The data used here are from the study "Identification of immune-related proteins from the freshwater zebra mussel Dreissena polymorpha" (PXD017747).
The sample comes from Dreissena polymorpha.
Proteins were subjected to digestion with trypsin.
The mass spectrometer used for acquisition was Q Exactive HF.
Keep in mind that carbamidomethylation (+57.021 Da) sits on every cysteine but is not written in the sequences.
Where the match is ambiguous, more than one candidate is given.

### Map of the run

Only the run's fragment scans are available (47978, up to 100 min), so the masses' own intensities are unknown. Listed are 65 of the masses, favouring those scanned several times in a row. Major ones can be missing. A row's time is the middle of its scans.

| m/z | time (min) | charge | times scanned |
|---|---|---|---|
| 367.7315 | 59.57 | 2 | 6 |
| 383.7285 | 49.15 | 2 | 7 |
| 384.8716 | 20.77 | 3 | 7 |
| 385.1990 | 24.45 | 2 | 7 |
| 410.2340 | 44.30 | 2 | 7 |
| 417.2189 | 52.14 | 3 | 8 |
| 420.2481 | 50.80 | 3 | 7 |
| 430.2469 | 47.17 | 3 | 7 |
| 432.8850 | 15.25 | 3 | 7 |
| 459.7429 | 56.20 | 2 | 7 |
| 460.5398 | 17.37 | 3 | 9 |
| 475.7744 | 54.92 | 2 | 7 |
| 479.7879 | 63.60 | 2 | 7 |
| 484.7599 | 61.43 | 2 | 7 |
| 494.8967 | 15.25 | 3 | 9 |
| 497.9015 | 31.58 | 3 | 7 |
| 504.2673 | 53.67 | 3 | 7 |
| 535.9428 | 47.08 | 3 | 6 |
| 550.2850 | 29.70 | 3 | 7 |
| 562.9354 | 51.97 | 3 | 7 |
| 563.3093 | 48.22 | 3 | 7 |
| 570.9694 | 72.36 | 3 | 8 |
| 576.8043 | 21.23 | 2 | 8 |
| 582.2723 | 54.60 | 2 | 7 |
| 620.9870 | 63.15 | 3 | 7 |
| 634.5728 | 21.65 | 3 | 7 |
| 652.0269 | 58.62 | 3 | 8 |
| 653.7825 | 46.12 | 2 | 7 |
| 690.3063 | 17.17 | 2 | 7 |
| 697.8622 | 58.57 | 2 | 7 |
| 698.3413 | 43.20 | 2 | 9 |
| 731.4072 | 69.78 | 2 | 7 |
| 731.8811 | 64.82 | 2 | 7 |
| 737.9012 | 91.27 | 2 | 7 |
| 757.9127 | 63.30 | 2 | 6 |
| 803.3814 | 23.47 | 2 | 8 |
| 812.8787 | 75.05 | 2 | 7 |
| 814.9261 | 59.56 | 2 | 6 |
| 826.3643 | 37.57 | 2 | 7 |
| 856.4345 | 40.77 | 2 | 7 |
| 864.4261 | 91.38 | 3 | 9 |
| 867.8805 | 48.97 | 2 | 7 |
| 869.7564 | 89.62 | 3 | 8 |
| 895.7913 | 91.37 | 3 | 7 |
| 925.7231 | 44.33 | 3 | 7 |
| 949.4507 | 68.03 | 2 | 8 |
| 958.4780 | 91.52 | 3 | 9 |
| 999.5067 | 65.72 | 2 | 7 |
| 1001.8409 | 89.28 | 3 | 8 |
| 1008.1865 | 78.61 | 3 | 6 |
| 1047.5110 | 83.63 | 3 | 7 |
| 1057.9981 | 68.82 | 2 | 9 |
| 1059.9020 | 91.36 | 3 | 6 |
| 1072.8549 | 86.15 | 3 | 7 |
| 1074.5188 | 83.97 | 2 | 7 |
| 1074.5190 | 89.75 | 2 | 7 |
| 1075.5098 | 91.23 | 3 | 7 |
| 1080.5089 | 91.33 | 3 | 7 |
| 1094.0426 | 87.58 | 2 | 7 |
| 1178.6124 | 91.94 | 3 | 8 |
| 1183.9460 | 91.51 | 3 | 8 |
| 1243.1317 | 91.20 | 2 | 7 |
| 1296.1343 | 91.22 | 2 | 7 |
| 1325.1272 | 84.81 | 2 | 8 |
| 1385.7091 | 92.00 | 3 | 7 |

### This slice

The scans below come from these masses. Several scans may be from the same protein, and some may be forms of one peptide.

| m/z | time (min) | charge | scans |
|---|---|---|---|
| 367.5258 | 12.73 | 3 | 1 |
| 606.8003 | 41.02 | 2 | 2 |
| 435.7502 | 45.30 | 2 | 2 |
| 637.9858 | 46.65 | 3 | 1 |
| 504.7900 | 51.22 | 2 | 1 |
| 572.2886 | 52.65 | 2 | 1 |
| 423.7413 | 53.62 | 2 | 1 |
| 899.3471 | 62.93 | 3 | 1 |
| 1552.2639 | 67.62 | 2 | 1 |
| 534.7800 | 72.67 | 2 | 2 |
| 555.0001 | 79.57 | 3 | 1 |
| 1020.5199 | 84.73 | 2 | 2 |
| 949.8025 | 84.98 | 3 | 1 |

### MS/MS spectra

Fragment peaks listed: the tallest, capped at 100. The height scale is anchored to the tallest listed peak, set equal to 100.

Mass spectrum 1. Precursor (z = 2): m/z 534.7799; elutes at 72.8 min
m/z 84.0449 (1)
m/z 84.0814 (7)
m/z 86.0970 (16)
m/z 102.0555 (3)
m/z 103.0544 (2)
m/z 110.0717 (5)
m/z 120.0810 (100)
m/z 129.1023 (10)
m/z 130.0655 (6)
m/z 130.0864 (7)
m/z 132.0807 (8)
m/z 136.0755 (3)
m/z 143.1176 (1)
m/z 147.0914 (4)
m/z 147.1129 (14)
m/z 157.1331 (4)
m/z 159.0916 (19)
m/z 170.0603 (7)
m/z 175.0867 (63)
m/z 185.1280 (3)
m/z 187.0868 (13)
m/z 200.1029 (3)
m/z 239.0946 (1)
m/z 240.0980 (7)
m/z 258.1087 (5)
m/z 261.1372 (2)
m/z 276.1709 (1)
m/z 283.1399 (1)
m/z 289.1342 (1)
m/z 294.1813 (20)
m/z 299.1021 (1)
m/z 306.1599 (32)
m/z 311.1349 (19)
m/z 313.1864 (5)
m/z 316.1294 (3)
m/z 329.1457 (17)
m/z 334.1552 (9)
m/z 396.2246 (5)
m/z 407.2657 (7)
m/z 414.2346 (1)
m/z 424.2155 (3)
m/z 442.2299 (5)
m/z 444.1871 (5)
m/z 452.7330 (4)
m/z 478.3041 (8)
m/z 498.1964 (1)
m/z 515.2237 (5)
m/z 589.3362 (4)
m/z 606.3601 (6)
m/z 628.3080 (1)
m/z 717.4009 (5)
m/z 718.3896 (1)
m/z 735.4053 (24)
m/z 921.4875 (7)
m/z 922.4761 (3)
Top hit: FWEQAIFK
How sure: confident, 99%
Could also be: none found
From: Actin-related protein 3 (DPMN_061012, A0A9D4C722)
Marked peaks:
120.0810: immonium F
306.1599: a2
735.4053: y6
294.1813: y2
311.1349: internal-EQA-H2O
159.0916: immonium W
329.1457: internal-EQA
86.0970: immonium L/I
147.1129: y1
129.1023: y1-H2O
334.1552: b2
478.3041: y4
240.0980: internal-EQ-H2O
407.2657: y3
130.0864: y1-NH3
84.0814: immonium K-NH3
921.4875: y7
606.3601: y5
258.1087: internal-EQ
515.2237: internal-WEQA
442.2299: internal-EQAI
313.1864: internal-QAI
444.1871: internal-WEQ
452.7330: y7-NH3++
157.1331: internal-AI-CO
589.3362: y5-NH3
200.1029: internal-QA
316.1294: internal-WE
185.1280: internal-AI
102.0555: immonium E
276.1709: y2-H2O
84.0449: immonium E-H2O

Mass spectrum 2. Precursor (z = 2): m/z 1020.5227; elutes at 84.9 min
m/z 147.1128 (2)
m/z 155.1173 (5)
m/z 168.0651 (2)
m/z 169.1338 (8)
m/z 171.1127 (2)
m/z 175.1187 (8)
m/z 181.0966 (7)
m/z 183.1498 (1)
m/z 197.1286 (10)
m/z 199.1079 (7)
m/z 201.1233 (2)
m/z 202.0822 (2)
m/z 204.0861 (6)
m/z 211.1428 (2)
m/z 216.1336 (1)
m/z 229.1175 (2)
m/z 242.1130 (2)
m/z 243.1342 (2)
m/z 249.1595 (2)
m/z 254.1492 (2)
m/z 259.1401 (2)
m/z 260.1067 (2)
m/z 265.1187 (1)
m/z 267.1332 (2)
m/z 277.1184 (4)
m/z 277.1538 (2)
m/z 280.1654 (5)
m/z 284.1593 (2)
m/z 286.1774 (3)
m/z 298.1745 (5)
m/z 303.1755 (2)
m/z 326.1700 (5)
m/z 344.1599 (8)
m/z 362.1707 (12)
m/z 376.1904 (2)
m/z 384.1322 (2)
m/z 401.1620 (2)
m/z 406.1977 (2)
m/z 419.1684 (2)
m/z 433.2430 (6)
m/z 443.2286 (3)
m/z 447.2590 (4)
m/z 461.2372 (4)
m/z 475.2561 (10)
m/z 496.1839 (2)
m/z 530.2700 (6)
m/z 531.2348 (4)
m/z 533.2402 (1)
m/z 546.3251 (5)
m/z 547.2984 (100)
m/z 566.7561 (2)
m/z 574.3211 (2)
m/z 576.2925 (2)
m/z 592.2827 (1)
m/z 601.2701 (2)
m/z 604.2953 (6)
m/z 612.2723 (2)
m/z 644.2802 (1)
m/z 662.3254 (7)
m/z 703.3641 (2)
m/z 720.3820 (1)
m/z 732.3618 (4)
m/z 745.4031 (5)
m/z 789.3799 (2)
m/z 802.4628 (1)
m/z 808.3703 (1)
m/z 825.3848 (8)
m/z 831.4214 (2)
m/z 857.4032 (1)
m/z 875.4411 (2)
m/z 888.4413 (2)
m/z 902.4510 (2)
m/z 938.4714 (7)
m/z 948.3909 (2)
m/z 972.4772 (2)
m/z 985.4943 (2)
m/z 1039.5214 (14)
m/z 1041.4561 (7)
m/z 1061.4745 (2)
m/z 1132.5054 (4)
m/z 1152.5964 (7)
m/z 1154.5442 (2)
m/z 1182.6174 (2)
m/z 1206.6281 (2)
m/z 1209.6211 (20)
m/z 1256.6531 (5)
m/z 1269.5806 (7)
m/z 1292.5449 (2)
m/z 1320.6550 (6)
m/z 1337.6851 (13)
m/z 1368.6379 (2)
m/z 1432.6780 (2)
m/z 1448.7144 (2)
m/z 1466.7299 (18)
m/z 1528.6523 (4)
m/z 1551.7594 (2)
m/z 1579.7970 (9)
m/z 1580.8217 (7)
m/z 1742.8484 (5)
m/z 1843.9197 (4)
Top hit: IPSYLEQGLTLYDPFQR
How sure: likely, 75%
Could also be: something else [unlikely, 25%]
Marked peaks:
547.2984: y4
1209.6211: y10
1466.7299: y12
1039.5214: y8
1337.6851: y11
1579.7970: y13
175.1187: y1
825.3848: y6
1152.5964: y9
938.4714: y7
662.3254: y5
1320.6550: y11-NH3
433.2430: a4
530.2700: y4-NH3
546.3251: a5
298.1745: b3
1742.8484: y14
280.1654: b3-H2O
461.2372: b4
443.2286: b4-H2O
303.1755: y2
211.1428: b2
1448.7144: y12-H2O
171.1127: internal-GL
574.3211: b5
703.3641: b6
888.4413: b8
406.1977: internal-YLE
243.1342: internal-LE
277.1538: internal-YL
249.1595: internal-YL-CO
831.4214: b7
808.3703: y6-NH3
183.1498: a2

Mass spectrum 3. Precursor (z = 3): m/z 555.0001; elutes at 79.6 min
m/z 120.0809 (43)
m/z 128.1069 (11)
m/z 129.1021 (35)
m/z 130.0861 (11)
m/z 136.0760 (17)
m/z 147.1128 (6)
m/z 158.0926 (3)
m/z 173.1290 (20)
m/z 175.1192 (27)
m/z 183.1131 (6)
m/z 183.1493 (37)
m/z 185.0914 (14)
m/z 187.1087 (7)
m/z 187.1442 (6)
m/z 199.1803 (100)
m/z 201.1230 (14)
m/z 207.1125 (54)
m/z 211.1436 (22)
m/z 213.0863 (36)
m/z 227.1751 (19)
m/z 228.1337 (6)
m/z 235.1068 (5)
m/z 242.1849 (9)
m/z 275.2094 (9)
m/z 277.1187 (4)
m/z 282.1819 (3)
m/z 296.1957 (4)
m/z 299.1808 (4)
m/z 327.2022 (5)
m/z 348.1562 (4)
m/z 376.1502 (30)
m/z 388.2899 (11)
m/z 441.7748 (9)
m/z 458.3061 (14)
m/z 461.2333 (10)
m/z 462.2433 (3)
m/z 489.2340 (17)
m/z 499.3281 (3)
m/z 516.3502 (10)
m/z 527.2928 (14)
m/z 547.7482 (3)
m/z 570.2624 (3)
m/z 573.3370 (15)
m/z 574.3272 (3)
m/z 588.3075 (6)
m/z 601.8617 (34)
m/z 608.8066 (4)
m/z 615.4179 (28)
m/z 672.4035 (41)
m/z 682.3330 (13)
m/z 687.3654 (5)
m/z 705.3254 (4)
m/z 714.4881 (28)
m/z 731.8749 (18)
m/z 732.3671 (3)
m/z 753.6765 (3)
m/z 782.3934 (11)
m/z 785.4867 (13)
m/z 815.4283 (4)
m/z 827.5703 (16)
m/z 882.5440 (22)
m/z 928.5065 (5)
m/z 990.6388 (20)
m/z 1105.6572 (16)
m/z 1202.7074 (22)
Top hit: LLSFPDYLVVQLKK
How sure: confident, 99%
Could also be: none found
From: ubiquitinyl hydrolase 1 (DPMN_125927, A0A9D4GZ72)
Marked peaks:
199.1803: a2
120.0809: immonium F
129.1021: y1-H2O
601.8617: y10++
376.1502: internal-PDY
714.4881: y6
615.4179: y5
1202.7074: y10
990.6388: y8
227.1751: b2
489.2340: internal-PDYL
136.0760: immonium Y
827.5703: y7
1105.6572: y9
388.2899: y3
130.0861: y1-NH3
516.3502: y4
275.2094: y2
147.1128: y1
327.2022: internal-VVQ
296.1957: b3-H2O
499.3281: y4-NH3

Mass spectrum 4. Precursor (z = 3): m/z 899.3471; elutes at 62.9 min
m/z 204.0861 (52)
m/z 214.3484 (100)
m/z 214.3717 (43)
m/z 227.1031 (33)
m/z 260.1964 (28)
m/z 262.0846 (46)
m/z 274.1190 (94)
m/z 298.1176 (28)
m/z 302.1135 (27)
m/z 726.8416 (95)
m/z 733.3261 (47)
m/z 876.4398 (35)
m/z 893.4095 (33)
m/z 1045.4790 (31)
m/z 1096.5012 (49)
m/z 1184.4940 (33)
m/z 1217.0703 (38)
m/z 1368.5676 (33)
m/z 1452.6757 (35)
Top hit: no peptide assigned

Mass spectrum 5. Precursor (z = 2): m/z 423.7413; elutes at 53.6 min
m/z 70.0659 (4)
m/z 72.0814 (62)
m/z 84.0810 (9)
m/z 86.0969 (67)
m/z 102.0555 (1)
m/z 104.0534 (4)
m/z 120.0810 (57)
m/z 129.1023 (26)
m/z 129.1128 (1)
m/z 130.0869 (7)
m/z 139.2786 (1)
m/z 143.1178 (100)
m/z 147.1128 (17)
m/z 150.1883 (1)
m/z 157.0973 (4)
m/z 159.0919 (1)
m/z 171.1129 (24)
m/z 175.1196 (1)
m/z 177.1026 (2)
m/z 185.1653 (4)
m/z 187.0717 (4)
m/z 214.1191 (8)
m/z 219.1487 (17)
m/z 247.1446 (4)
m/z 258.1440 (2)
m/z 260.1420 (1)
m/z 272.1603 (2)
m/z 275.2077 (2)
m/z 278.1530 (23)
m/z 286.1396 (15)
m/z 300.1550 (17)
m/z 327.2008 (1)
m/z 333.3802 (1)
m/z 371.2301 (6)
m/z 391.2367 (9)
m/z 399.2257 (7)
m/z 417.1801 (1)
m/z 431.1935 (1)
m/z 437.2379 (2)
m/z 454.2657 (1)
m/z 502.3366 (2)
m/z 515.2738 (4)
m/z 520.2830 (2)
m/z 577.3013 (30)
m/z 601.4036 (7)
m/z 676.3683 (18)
Top hit: GLVGEIMK
How sure: confident, 99%
Could also be: none found
From: Nucleoside diphosphate kinase (DPMN_116739, A0A9D4KPC5)
Marked peaks:
143.1178: a2
86.0969: immonium L/I
72.0814: immonium V
577.3013: y5
129.1023: y1-H2O
171.1129: b2
278.1530: y2
676.3683: y6
300.1550: internal-GEI
147.1128: y1
286.1396: internal-VGE
84.0810: immonium K-NH3
391.2367: y3
130.0869: y1-NH3
399.2257: internal-LVGE
187.0717: internal-GE
157.0973: internal-VG
104.0534: immonium M
520.2830: y4
102.0555: immonium E
431.1935: internal-GEIM
260.1420: y2-H2O
327.2008: b4

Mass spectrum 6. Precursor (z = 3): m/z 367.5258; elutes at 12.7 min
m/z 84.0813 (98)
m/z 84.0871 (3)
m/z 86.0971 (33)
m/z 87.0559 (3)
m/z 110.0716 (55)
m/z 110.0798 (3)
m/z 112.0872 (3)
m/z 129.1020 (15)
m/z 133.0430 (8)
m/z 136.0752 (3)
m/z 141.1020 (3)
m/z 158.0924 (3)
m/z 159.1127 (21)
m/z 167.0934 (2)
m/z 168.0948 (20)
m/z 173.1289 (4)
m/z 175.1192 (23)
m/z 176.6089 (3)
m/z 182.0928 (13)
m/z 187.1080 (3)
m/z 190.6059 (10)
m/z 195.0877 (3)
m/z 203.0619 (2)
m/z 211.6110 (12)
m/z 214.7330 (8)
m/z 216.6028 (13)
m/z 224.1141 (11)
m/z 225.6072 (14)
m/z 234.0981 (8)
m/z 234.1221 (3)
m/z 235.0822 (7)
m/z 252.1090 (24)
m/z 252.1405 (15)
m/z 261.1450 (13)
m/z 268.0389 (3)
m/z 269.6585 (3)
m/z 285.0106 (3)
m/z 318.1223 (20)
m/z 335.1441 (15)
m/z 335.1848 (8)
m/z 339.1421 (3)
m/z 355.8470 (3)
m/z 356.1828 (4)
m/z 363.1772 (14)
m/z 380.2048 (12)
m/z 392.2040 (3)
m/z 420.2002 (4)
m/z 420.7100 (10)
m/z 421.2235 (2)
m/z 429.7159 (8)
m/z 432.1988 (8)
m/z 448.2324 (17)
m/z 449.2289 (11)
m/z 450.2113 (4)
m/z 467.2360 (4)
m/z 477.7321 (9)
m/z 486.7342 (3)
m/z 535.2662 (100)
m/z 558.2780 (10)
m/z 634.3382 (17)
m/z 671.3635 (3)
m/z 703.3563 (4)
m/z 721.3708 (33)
Top hit: GHGKSGTFPGR
How sure: probable, 95%
Could also be: none found
From: Uncharacterized protein (DPMN_094776, A0A9D4L6R4)
Marked peaks:
84.0813: immonium K-NH3
110.0716: immonium H
721.3708: y7
252.1090: b3
175.1192: y1
363.1772: b4-NH3
225.6072: b5-NH3++
182.0928: b4-NH3++
380.2048: b4
224.1141: a3
449.2289: b5-H2O
190.6059: b4++
234.0981: b3-H2O
450.2113: b5-NH3
703.3563: y7-H2O
467.2360: b5
112.0872: immonium R-NH3
234.1221: b5++
195.0877: b2
158.0924: y1-NH3
167.0934: a2

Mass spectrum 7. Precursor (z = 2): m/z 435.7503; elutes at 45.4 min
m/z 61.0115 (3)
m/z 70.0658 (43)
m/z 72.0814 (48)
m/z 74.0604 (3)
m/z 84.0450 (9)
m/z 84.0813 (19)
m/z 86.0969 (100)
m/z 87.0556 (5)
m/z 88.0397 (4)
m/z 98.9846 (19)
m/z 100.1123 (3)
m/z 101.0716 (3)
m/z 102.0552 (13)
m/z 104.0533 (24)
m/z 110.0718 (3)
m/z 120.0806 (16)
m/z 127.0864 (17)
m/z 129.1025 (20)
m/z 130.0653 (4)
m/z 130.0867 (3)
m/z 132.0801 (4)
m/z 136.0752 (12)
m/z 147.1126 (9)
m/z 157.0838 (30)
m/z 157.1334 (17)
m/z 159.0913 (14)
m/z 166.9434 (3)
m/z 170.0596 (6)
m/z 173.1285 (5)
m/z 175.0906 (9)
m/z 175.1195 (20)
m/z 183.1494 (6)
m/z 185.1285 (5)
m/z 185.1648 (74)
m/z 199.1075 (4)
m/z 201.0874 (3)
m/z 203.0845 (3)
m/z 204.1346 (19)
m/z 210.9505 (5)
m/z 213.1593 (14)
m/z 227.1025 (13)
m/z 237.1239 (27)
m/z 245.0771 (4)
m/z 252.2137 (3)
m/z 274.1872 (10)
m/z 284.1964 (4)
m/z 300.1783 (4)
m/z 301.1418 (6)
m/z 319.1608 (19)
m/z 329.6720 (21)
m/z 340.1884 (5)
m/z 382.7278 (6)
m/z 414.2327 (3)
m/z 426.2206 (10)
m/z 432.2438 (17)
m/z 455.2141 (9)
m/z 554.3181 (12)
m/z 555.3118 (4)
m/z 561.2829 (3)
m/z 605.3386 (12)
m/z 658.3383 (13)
Top hit: no reliable match

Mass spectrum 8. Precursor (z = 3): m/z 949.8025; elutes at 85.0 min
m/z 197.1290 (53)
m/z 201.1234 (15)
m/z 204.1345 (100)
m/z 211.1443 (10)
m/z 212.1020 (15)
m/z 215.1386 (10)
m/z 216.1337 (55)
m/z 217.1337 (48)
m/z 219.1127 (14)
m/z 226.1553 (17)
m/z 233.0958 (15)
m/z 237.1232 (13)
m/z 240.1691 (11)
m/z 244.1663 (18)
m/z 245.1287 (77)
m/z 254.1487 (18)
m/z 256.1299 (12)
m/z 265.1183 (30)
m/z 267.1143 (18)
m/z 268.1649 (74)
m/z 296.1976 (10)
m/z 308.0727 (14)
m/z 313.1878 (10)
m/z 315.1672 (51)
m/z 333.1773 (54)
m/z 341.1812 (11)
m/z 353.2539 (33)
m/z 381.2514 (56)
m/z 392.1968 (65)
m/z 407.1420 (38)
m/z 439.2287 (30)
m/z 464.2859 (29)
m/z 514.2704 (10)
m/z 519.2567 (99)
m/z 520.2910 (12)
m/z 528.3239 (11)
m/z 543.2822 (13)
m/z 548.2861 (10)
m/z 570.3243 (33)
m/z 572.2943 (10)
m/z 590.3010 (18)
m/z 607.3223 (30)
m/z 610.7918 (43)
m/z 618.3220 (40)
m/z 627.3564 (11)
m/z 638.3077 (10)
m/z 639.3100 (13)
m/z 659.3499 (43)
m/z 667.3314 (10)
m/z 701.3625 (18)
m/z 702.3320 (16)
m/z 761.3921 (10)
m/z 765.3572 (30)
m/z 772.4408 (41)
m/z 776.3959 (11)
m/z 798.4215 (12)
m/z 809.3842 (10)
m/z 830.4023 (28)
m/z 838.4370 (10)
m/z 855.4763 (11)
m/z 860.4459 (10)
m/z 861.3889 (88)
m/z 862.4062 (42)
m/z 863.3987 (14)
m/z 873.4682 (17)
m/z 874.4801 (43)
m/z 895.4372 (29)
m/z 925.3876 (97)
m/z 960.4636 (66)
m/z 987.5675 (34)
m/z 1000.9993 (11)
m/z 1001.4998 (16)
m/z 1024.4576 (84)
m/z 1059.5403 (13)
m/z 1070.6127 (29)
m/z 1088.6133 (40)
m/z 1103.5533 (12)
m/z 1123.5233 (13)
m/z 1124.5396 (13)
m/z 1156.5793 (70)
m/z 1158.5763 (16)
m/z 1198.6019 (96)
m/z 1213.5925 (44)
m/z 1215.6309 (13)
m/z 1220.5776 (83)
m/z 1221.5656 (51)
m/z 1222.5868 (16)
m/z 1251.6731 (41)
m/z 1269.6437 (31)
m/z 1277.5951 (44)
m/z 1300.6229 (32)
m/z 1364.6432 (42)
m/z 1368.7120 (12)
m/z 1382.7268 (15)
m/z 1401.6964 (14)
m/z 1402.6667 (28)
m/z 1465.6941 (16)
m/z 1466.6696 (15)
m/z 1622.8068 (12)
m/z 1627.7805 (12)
Top hit: SKPFFPGLITYMTSGPVVCM(+15.99)VWEGK
How sure: confident, 99%
Could also be: none found
From: Nucleoside diphosphate kinase (DPMN_116739, A0A9D4KPC5)
Marked peaks:
204.1345: y2
519.2567: y4
925.3876: y7
861.3889: y7-CH4SO
1024.4576: y8
1220.5776: y10
245.1287: internal-PF
268.1649: internal-PGL
1156.5793: y10-CH4SO
960.4636: y8-CH4SO
392.1968: internal-PFF
381.2514: internal-PGLI
216.1337: b2
333.1773: y3
197.1290: internal-PV
315.1672: y3-H2O
217.1337: internal-PF-CO
1277.5951: y11
610.7918: y10++
874.4801: b8
659.3499: internal-PFFPGL
1364.6432: y12
1251.6731: b11
1088.6133: b10
618.3220: y5
407.1420: internal-VCM(+15.99)
987.5675: b9
265.1183: internal-TY
765.3572: y6
607.3223: b5
1070.6127: b10-H2O
701.3625: y6-CH4SO
590.3010: b5-NH3
254.1487: internal-GPV
226.1553: internal-KP
1465.6941: y13
702.3320: internal-PVVCM(+15.99)V
1382.7268: b12
233.0958: internal-MT
308.0727: internal-CM(+15.99)
639.3100: y11++
237.1232: internal-TY-CO
1123.5233: y9
520.2910: internal-KPFF
341.1812: internal-SGPV
761.3921: b7
296.1976: internal-PVV
313.1878: b3
215.1386: internal-IT

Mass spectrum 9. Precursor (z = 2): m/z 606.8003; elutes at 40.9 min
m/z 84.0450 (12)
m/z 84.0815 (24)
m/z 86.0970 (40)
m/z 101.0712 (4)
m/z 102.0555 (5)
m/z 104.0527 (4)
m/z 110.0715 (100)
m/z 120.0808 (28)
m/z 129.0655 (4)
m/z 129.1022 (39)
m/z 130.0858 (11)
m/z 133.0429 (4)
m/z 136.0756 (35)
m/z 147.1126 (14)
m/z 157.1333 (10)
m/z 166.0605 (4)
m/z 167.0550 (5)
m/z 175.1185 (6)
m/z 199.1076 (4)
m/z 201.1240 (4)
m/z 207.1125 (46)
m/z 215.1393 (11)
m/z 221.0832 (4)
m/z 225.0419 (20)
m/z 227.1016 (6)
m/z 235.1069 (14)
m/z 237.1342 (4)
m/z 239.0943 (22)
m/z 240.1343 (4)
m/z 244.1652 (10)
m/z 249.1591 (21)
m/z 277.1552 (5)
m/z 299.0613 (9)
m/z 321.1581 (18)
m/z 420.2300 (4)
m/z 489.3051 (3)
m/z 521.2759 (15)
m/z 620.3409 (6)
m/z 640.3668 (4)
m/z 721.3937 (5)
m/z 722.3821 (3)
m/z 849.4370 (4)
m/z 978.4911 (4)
Top hit: not identified

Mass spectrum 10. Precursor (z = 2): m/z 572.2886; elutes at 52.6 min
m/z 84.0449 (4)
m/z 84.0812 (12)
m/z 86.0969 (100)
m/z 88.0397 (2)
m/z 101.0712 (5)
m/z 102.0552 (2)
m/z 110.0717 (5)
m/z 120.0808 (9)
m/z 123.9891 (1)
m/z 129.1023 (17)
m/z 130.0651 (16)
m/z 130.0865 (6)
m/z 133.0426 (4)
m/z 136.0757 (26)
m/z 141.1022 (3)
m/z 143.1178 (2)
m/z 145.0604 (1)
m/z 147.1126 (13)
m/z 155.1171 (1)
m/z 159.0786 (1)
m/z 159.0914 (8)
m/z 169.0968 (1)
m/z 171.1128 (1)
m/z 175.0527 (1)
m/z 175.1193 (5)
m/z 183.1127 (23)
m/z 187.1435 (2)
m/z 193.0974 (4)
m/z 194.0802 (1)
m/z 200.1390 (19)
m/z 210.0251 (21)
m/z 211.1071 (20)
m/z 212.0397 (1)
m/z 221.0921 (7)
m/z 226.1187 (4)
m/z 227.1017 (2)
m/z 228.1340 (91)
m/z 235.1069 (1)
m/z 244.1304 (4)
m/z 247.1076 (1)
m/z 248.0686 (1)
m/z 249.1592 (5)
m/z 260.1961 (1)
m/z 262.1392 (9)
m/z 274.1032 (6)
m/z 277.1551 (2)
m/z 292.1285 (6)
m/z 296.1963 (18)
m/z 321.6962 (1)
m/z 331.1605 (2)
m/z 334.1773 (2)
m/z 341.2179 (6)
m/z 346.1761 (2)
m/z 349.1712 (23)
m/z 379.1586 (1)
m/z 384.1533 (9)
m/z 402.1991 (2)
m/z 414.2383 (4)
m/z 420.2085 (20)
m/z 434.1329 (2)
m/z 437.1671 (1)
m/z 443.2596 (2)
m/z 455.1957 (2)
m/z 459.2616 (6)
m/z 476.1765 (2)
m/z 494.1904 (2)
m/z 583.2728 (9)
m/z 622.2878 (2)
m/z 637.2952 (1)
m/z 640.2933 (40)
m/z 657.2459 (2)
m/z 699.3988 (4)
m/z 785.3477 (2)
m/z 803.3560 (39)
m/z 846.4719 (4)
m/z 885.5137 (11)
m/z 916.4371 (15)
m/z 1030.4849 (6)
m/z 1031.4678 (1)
Top hit: LNIYGYASDK
How sure: confident, 99%
Could also be: none found
From: Fibrinogen C-terminal domain-containing protein (DPMN_067195, A0A9D4BSM4)
Marked peaks:
86.0969: immonium L/I
228.1340: b2
640.2933: y6
803.3560: y7
136.0757: immonium Y
349.1712: y3
211.1071: b2-NH3
420.2085: y4
200.1390: a2
129.1023: y1-H2O
916.4371: y8
147.1126: y1
84.0812: immonium K-NH3
583.2728: y5
262.1392: y2
384.1533: internal-YGY
221.0921: internal-YG
1030.4849: y9
341.2179: b3
130.0865: y1-NH3
292.1285: internal-GYA
274.1032: internal-ASD
249.1592: internal-IY-CO
193.0974: internal-YG-CO
244.1304: y2-H2O
402.1991: y4-H2O
785.3477: y7-H2O
622.2878: y6-H2O
334.1773: internal-IYG
277.1551: internal-IY
331.1605: y3-H2O
88.0397: immonium D
379.1586: internal-GYAS
235.1069: internal-YA
437.1671: internal-YASD

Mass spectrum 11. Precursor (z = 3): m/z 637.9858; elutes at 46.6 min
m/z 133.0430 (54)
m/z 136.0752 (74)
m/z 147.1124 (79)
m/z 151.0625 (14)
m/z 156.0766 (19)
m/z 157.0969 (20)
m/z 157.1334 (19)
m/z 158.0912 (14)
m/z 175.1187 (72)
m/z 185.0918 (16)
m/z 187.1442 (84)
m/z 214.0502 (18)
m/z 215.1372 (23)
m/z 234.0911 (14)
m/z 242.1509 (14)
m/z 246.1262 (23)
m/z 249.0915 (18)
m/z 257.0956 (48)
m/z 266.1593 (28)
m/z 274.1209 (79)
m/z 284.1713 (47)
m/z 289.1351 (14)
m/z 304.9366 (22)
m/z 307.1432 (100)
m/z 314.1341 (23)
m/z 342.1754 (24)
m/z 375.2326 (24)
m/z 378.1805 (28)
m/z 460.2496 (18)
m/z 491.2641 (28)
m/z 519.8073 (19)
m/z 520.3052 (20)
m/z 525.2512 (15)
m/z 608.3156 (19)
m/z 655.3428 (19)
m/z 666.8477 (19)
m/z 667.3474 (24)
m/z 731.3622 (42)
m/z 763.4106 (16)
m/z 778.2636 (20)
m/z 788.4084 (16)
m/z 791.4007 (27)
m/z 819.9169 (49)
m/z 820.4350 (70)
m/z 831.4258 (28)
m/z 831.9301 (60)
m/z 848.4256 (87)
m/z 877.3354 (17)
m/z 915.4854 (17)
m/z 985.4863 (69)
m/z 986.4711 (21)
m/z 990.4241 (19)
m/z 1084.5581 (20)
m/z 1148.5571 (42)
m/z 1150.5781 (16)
Top hit: ICPSELQVHGSGGVIACK
How sure: confident, 99%
Could also be: none found
From: Thaumatin-like protein (DPMN_098694, A0A9D4LE47)
Marked peaks:
307.1432: y2
848.4256: y9
274.1209: b2
147.1124: y1
985.4863: y10
133.0430: immonium C(cam)
819.9169: y16++
491.2641: y4
378.1805: y3
791.4007: y8
246.1262: a2
314.1341: internal-PSE
1084.5581: y11
289.1351: y2-H2O

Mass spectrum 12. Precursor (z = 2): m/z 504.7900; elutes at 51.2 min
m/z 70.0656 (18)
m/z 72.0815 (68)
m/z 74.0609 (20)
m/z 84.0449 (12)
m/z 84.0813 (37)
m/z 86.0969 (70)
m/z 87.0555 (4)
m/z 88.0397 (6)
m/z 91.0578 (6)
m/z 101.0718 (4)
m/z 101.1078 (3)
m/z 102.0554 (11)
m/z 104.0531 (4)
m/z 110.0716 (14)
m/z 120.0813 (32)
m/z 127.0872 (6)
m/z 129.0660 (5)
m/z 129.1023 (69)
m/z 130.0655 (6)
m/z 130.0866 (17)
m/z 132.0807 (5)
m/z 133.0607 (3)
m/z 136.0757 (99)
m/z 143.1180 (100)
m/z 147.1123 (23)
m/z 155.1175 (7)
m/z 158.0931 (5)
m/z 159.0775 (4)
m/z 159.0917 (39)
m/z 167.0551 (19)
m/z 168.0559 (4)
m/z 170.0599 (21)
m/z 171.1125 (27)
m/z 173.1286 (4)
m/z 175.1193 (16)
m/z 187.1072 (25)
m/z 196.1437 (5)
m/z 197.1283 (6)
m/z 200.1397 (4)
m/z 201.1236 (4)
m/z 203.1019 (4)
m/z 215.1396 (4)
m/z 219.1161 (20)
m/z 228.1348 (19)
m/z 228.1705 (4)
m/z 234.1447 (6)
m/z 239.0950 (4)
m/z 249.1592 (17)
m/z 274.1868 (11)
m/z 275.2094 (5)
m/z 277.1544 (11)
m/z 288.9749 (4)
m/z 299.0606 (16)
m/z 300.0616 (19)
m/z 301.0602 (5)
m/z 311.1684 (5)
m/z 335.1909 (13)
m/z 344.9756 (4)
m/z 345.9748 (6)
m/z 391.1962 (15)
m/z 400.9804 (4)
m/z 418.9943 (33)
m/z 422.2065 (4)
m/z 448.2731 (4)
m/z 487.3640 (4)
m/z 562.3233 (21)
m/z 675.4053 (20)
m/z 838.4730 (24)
Top hit: AVYLNLTSK
How sure: confident, 99%
Could also be: none found
From: Uncharacterized protein (DPMN_148276, A0A9D4F9Q0)
Marked peaks:
143.1180: a2
136.0757: immonium Y
86.0969: immonium L/I
129.1023: y1-H2O
72.0815: immonium V
84.0813: immonium K-NH3
171.1125: b2
838.4730: y7
147.1123: y1
562.3233: y5
74.0609: immonium T
675.4053: y6
228.1348: internal-LN
249.1592: internal-YL-CO
130.0866: y1-NH3
391.1962: internal-YLN
335.1909: y3
277.1544: internal-YL
234.1447: y2
197.1283: internal-LT-H2O
87.0555: immonium N
215.1396: internal-LT
200.1397: internal-LN-CO
448.2731: y4
101.1078: immonium K

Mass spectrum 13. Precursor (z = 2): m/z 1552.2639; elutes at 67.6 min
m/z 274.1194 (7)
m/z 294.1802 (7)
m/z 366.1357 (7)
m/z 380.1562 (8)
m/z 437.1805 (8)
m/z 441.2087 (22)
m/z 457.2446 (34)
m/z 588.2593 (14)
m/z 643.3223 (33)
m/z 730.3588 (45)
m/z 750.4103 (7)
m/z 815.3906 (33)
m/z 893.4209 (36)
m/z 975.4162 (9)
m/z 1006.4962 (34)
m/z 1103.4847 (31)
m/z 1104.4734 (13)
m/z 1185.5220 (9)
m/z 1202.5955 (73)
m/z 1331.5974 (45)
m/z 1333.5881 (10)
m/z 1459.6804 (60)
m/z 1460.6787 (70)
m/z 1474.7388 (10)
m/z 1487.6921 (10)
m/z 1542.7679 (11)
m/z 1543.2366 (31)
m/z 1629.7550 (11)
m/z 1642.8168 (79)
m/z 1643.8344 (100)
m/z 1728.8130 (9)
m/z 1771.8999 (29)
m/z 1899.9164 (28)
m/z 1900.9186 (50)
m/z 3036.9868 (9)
Top hit: not identified

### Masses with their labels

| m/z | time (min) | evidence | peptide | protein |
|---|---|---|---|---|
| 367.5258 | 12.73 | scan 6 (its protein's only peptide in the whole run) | GHGKSGTFPGR | Uncharacterized protein (A0A9D4L6R4) (rests on one peptide) |
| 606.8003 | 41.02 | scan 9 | unknown | - |
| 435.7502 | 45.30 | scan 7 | unknown | - |
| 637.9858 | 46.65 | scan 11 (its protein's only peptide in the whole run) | ICPSELQVHGSGGVIACK | Thaumatin-like protein (A0A9D4LE47) (rests on one peptide) |
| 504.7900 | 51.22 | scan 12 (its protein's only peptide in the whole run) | AVYLNLTSK | Uncharacterized protein (A0A9D4F9Q0) (rests on one peptide) |
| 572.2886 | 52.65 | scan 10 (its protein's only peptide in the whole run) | LNIYGYASDK | Fibrinogen C-terminal domain-containing protein (A0A9D4BSM4) (rests on one peptide) |
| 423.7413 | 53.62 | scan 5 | GLVGEIMK | Nucleoside diphosphate kinase (A0A9D4KPC5) |
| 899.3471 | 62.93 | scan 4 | unknown | - |
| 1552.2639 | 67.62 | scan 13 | unknown | - |
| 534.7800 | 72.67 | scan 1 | FWEQAIFK | Actin-related protein 3 (A0A9D4C722) |
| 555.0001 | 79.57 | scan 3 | LLSFPDYLVVQLKK | ubiquitinyl hydrolase 1 (A0A9D4GZ72) |
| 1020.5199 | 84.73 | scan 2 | IPSYLEQGLTLYDPFQR (uncertain) | - |
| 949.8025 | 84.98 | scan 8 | SKPFFPGLITYMTSGPVVCM(+15.99)VWEGK | Nucleoside diphosphate kinase (A0A9D4KPC5) |

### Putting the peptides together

- Scans 5 and 8: 2 peptides of Nucleoside diphosphate kinase (DPMN_116739, A0A9D4KPC5). These scans cover residues 21-28 and 59-83 of its 154 residues.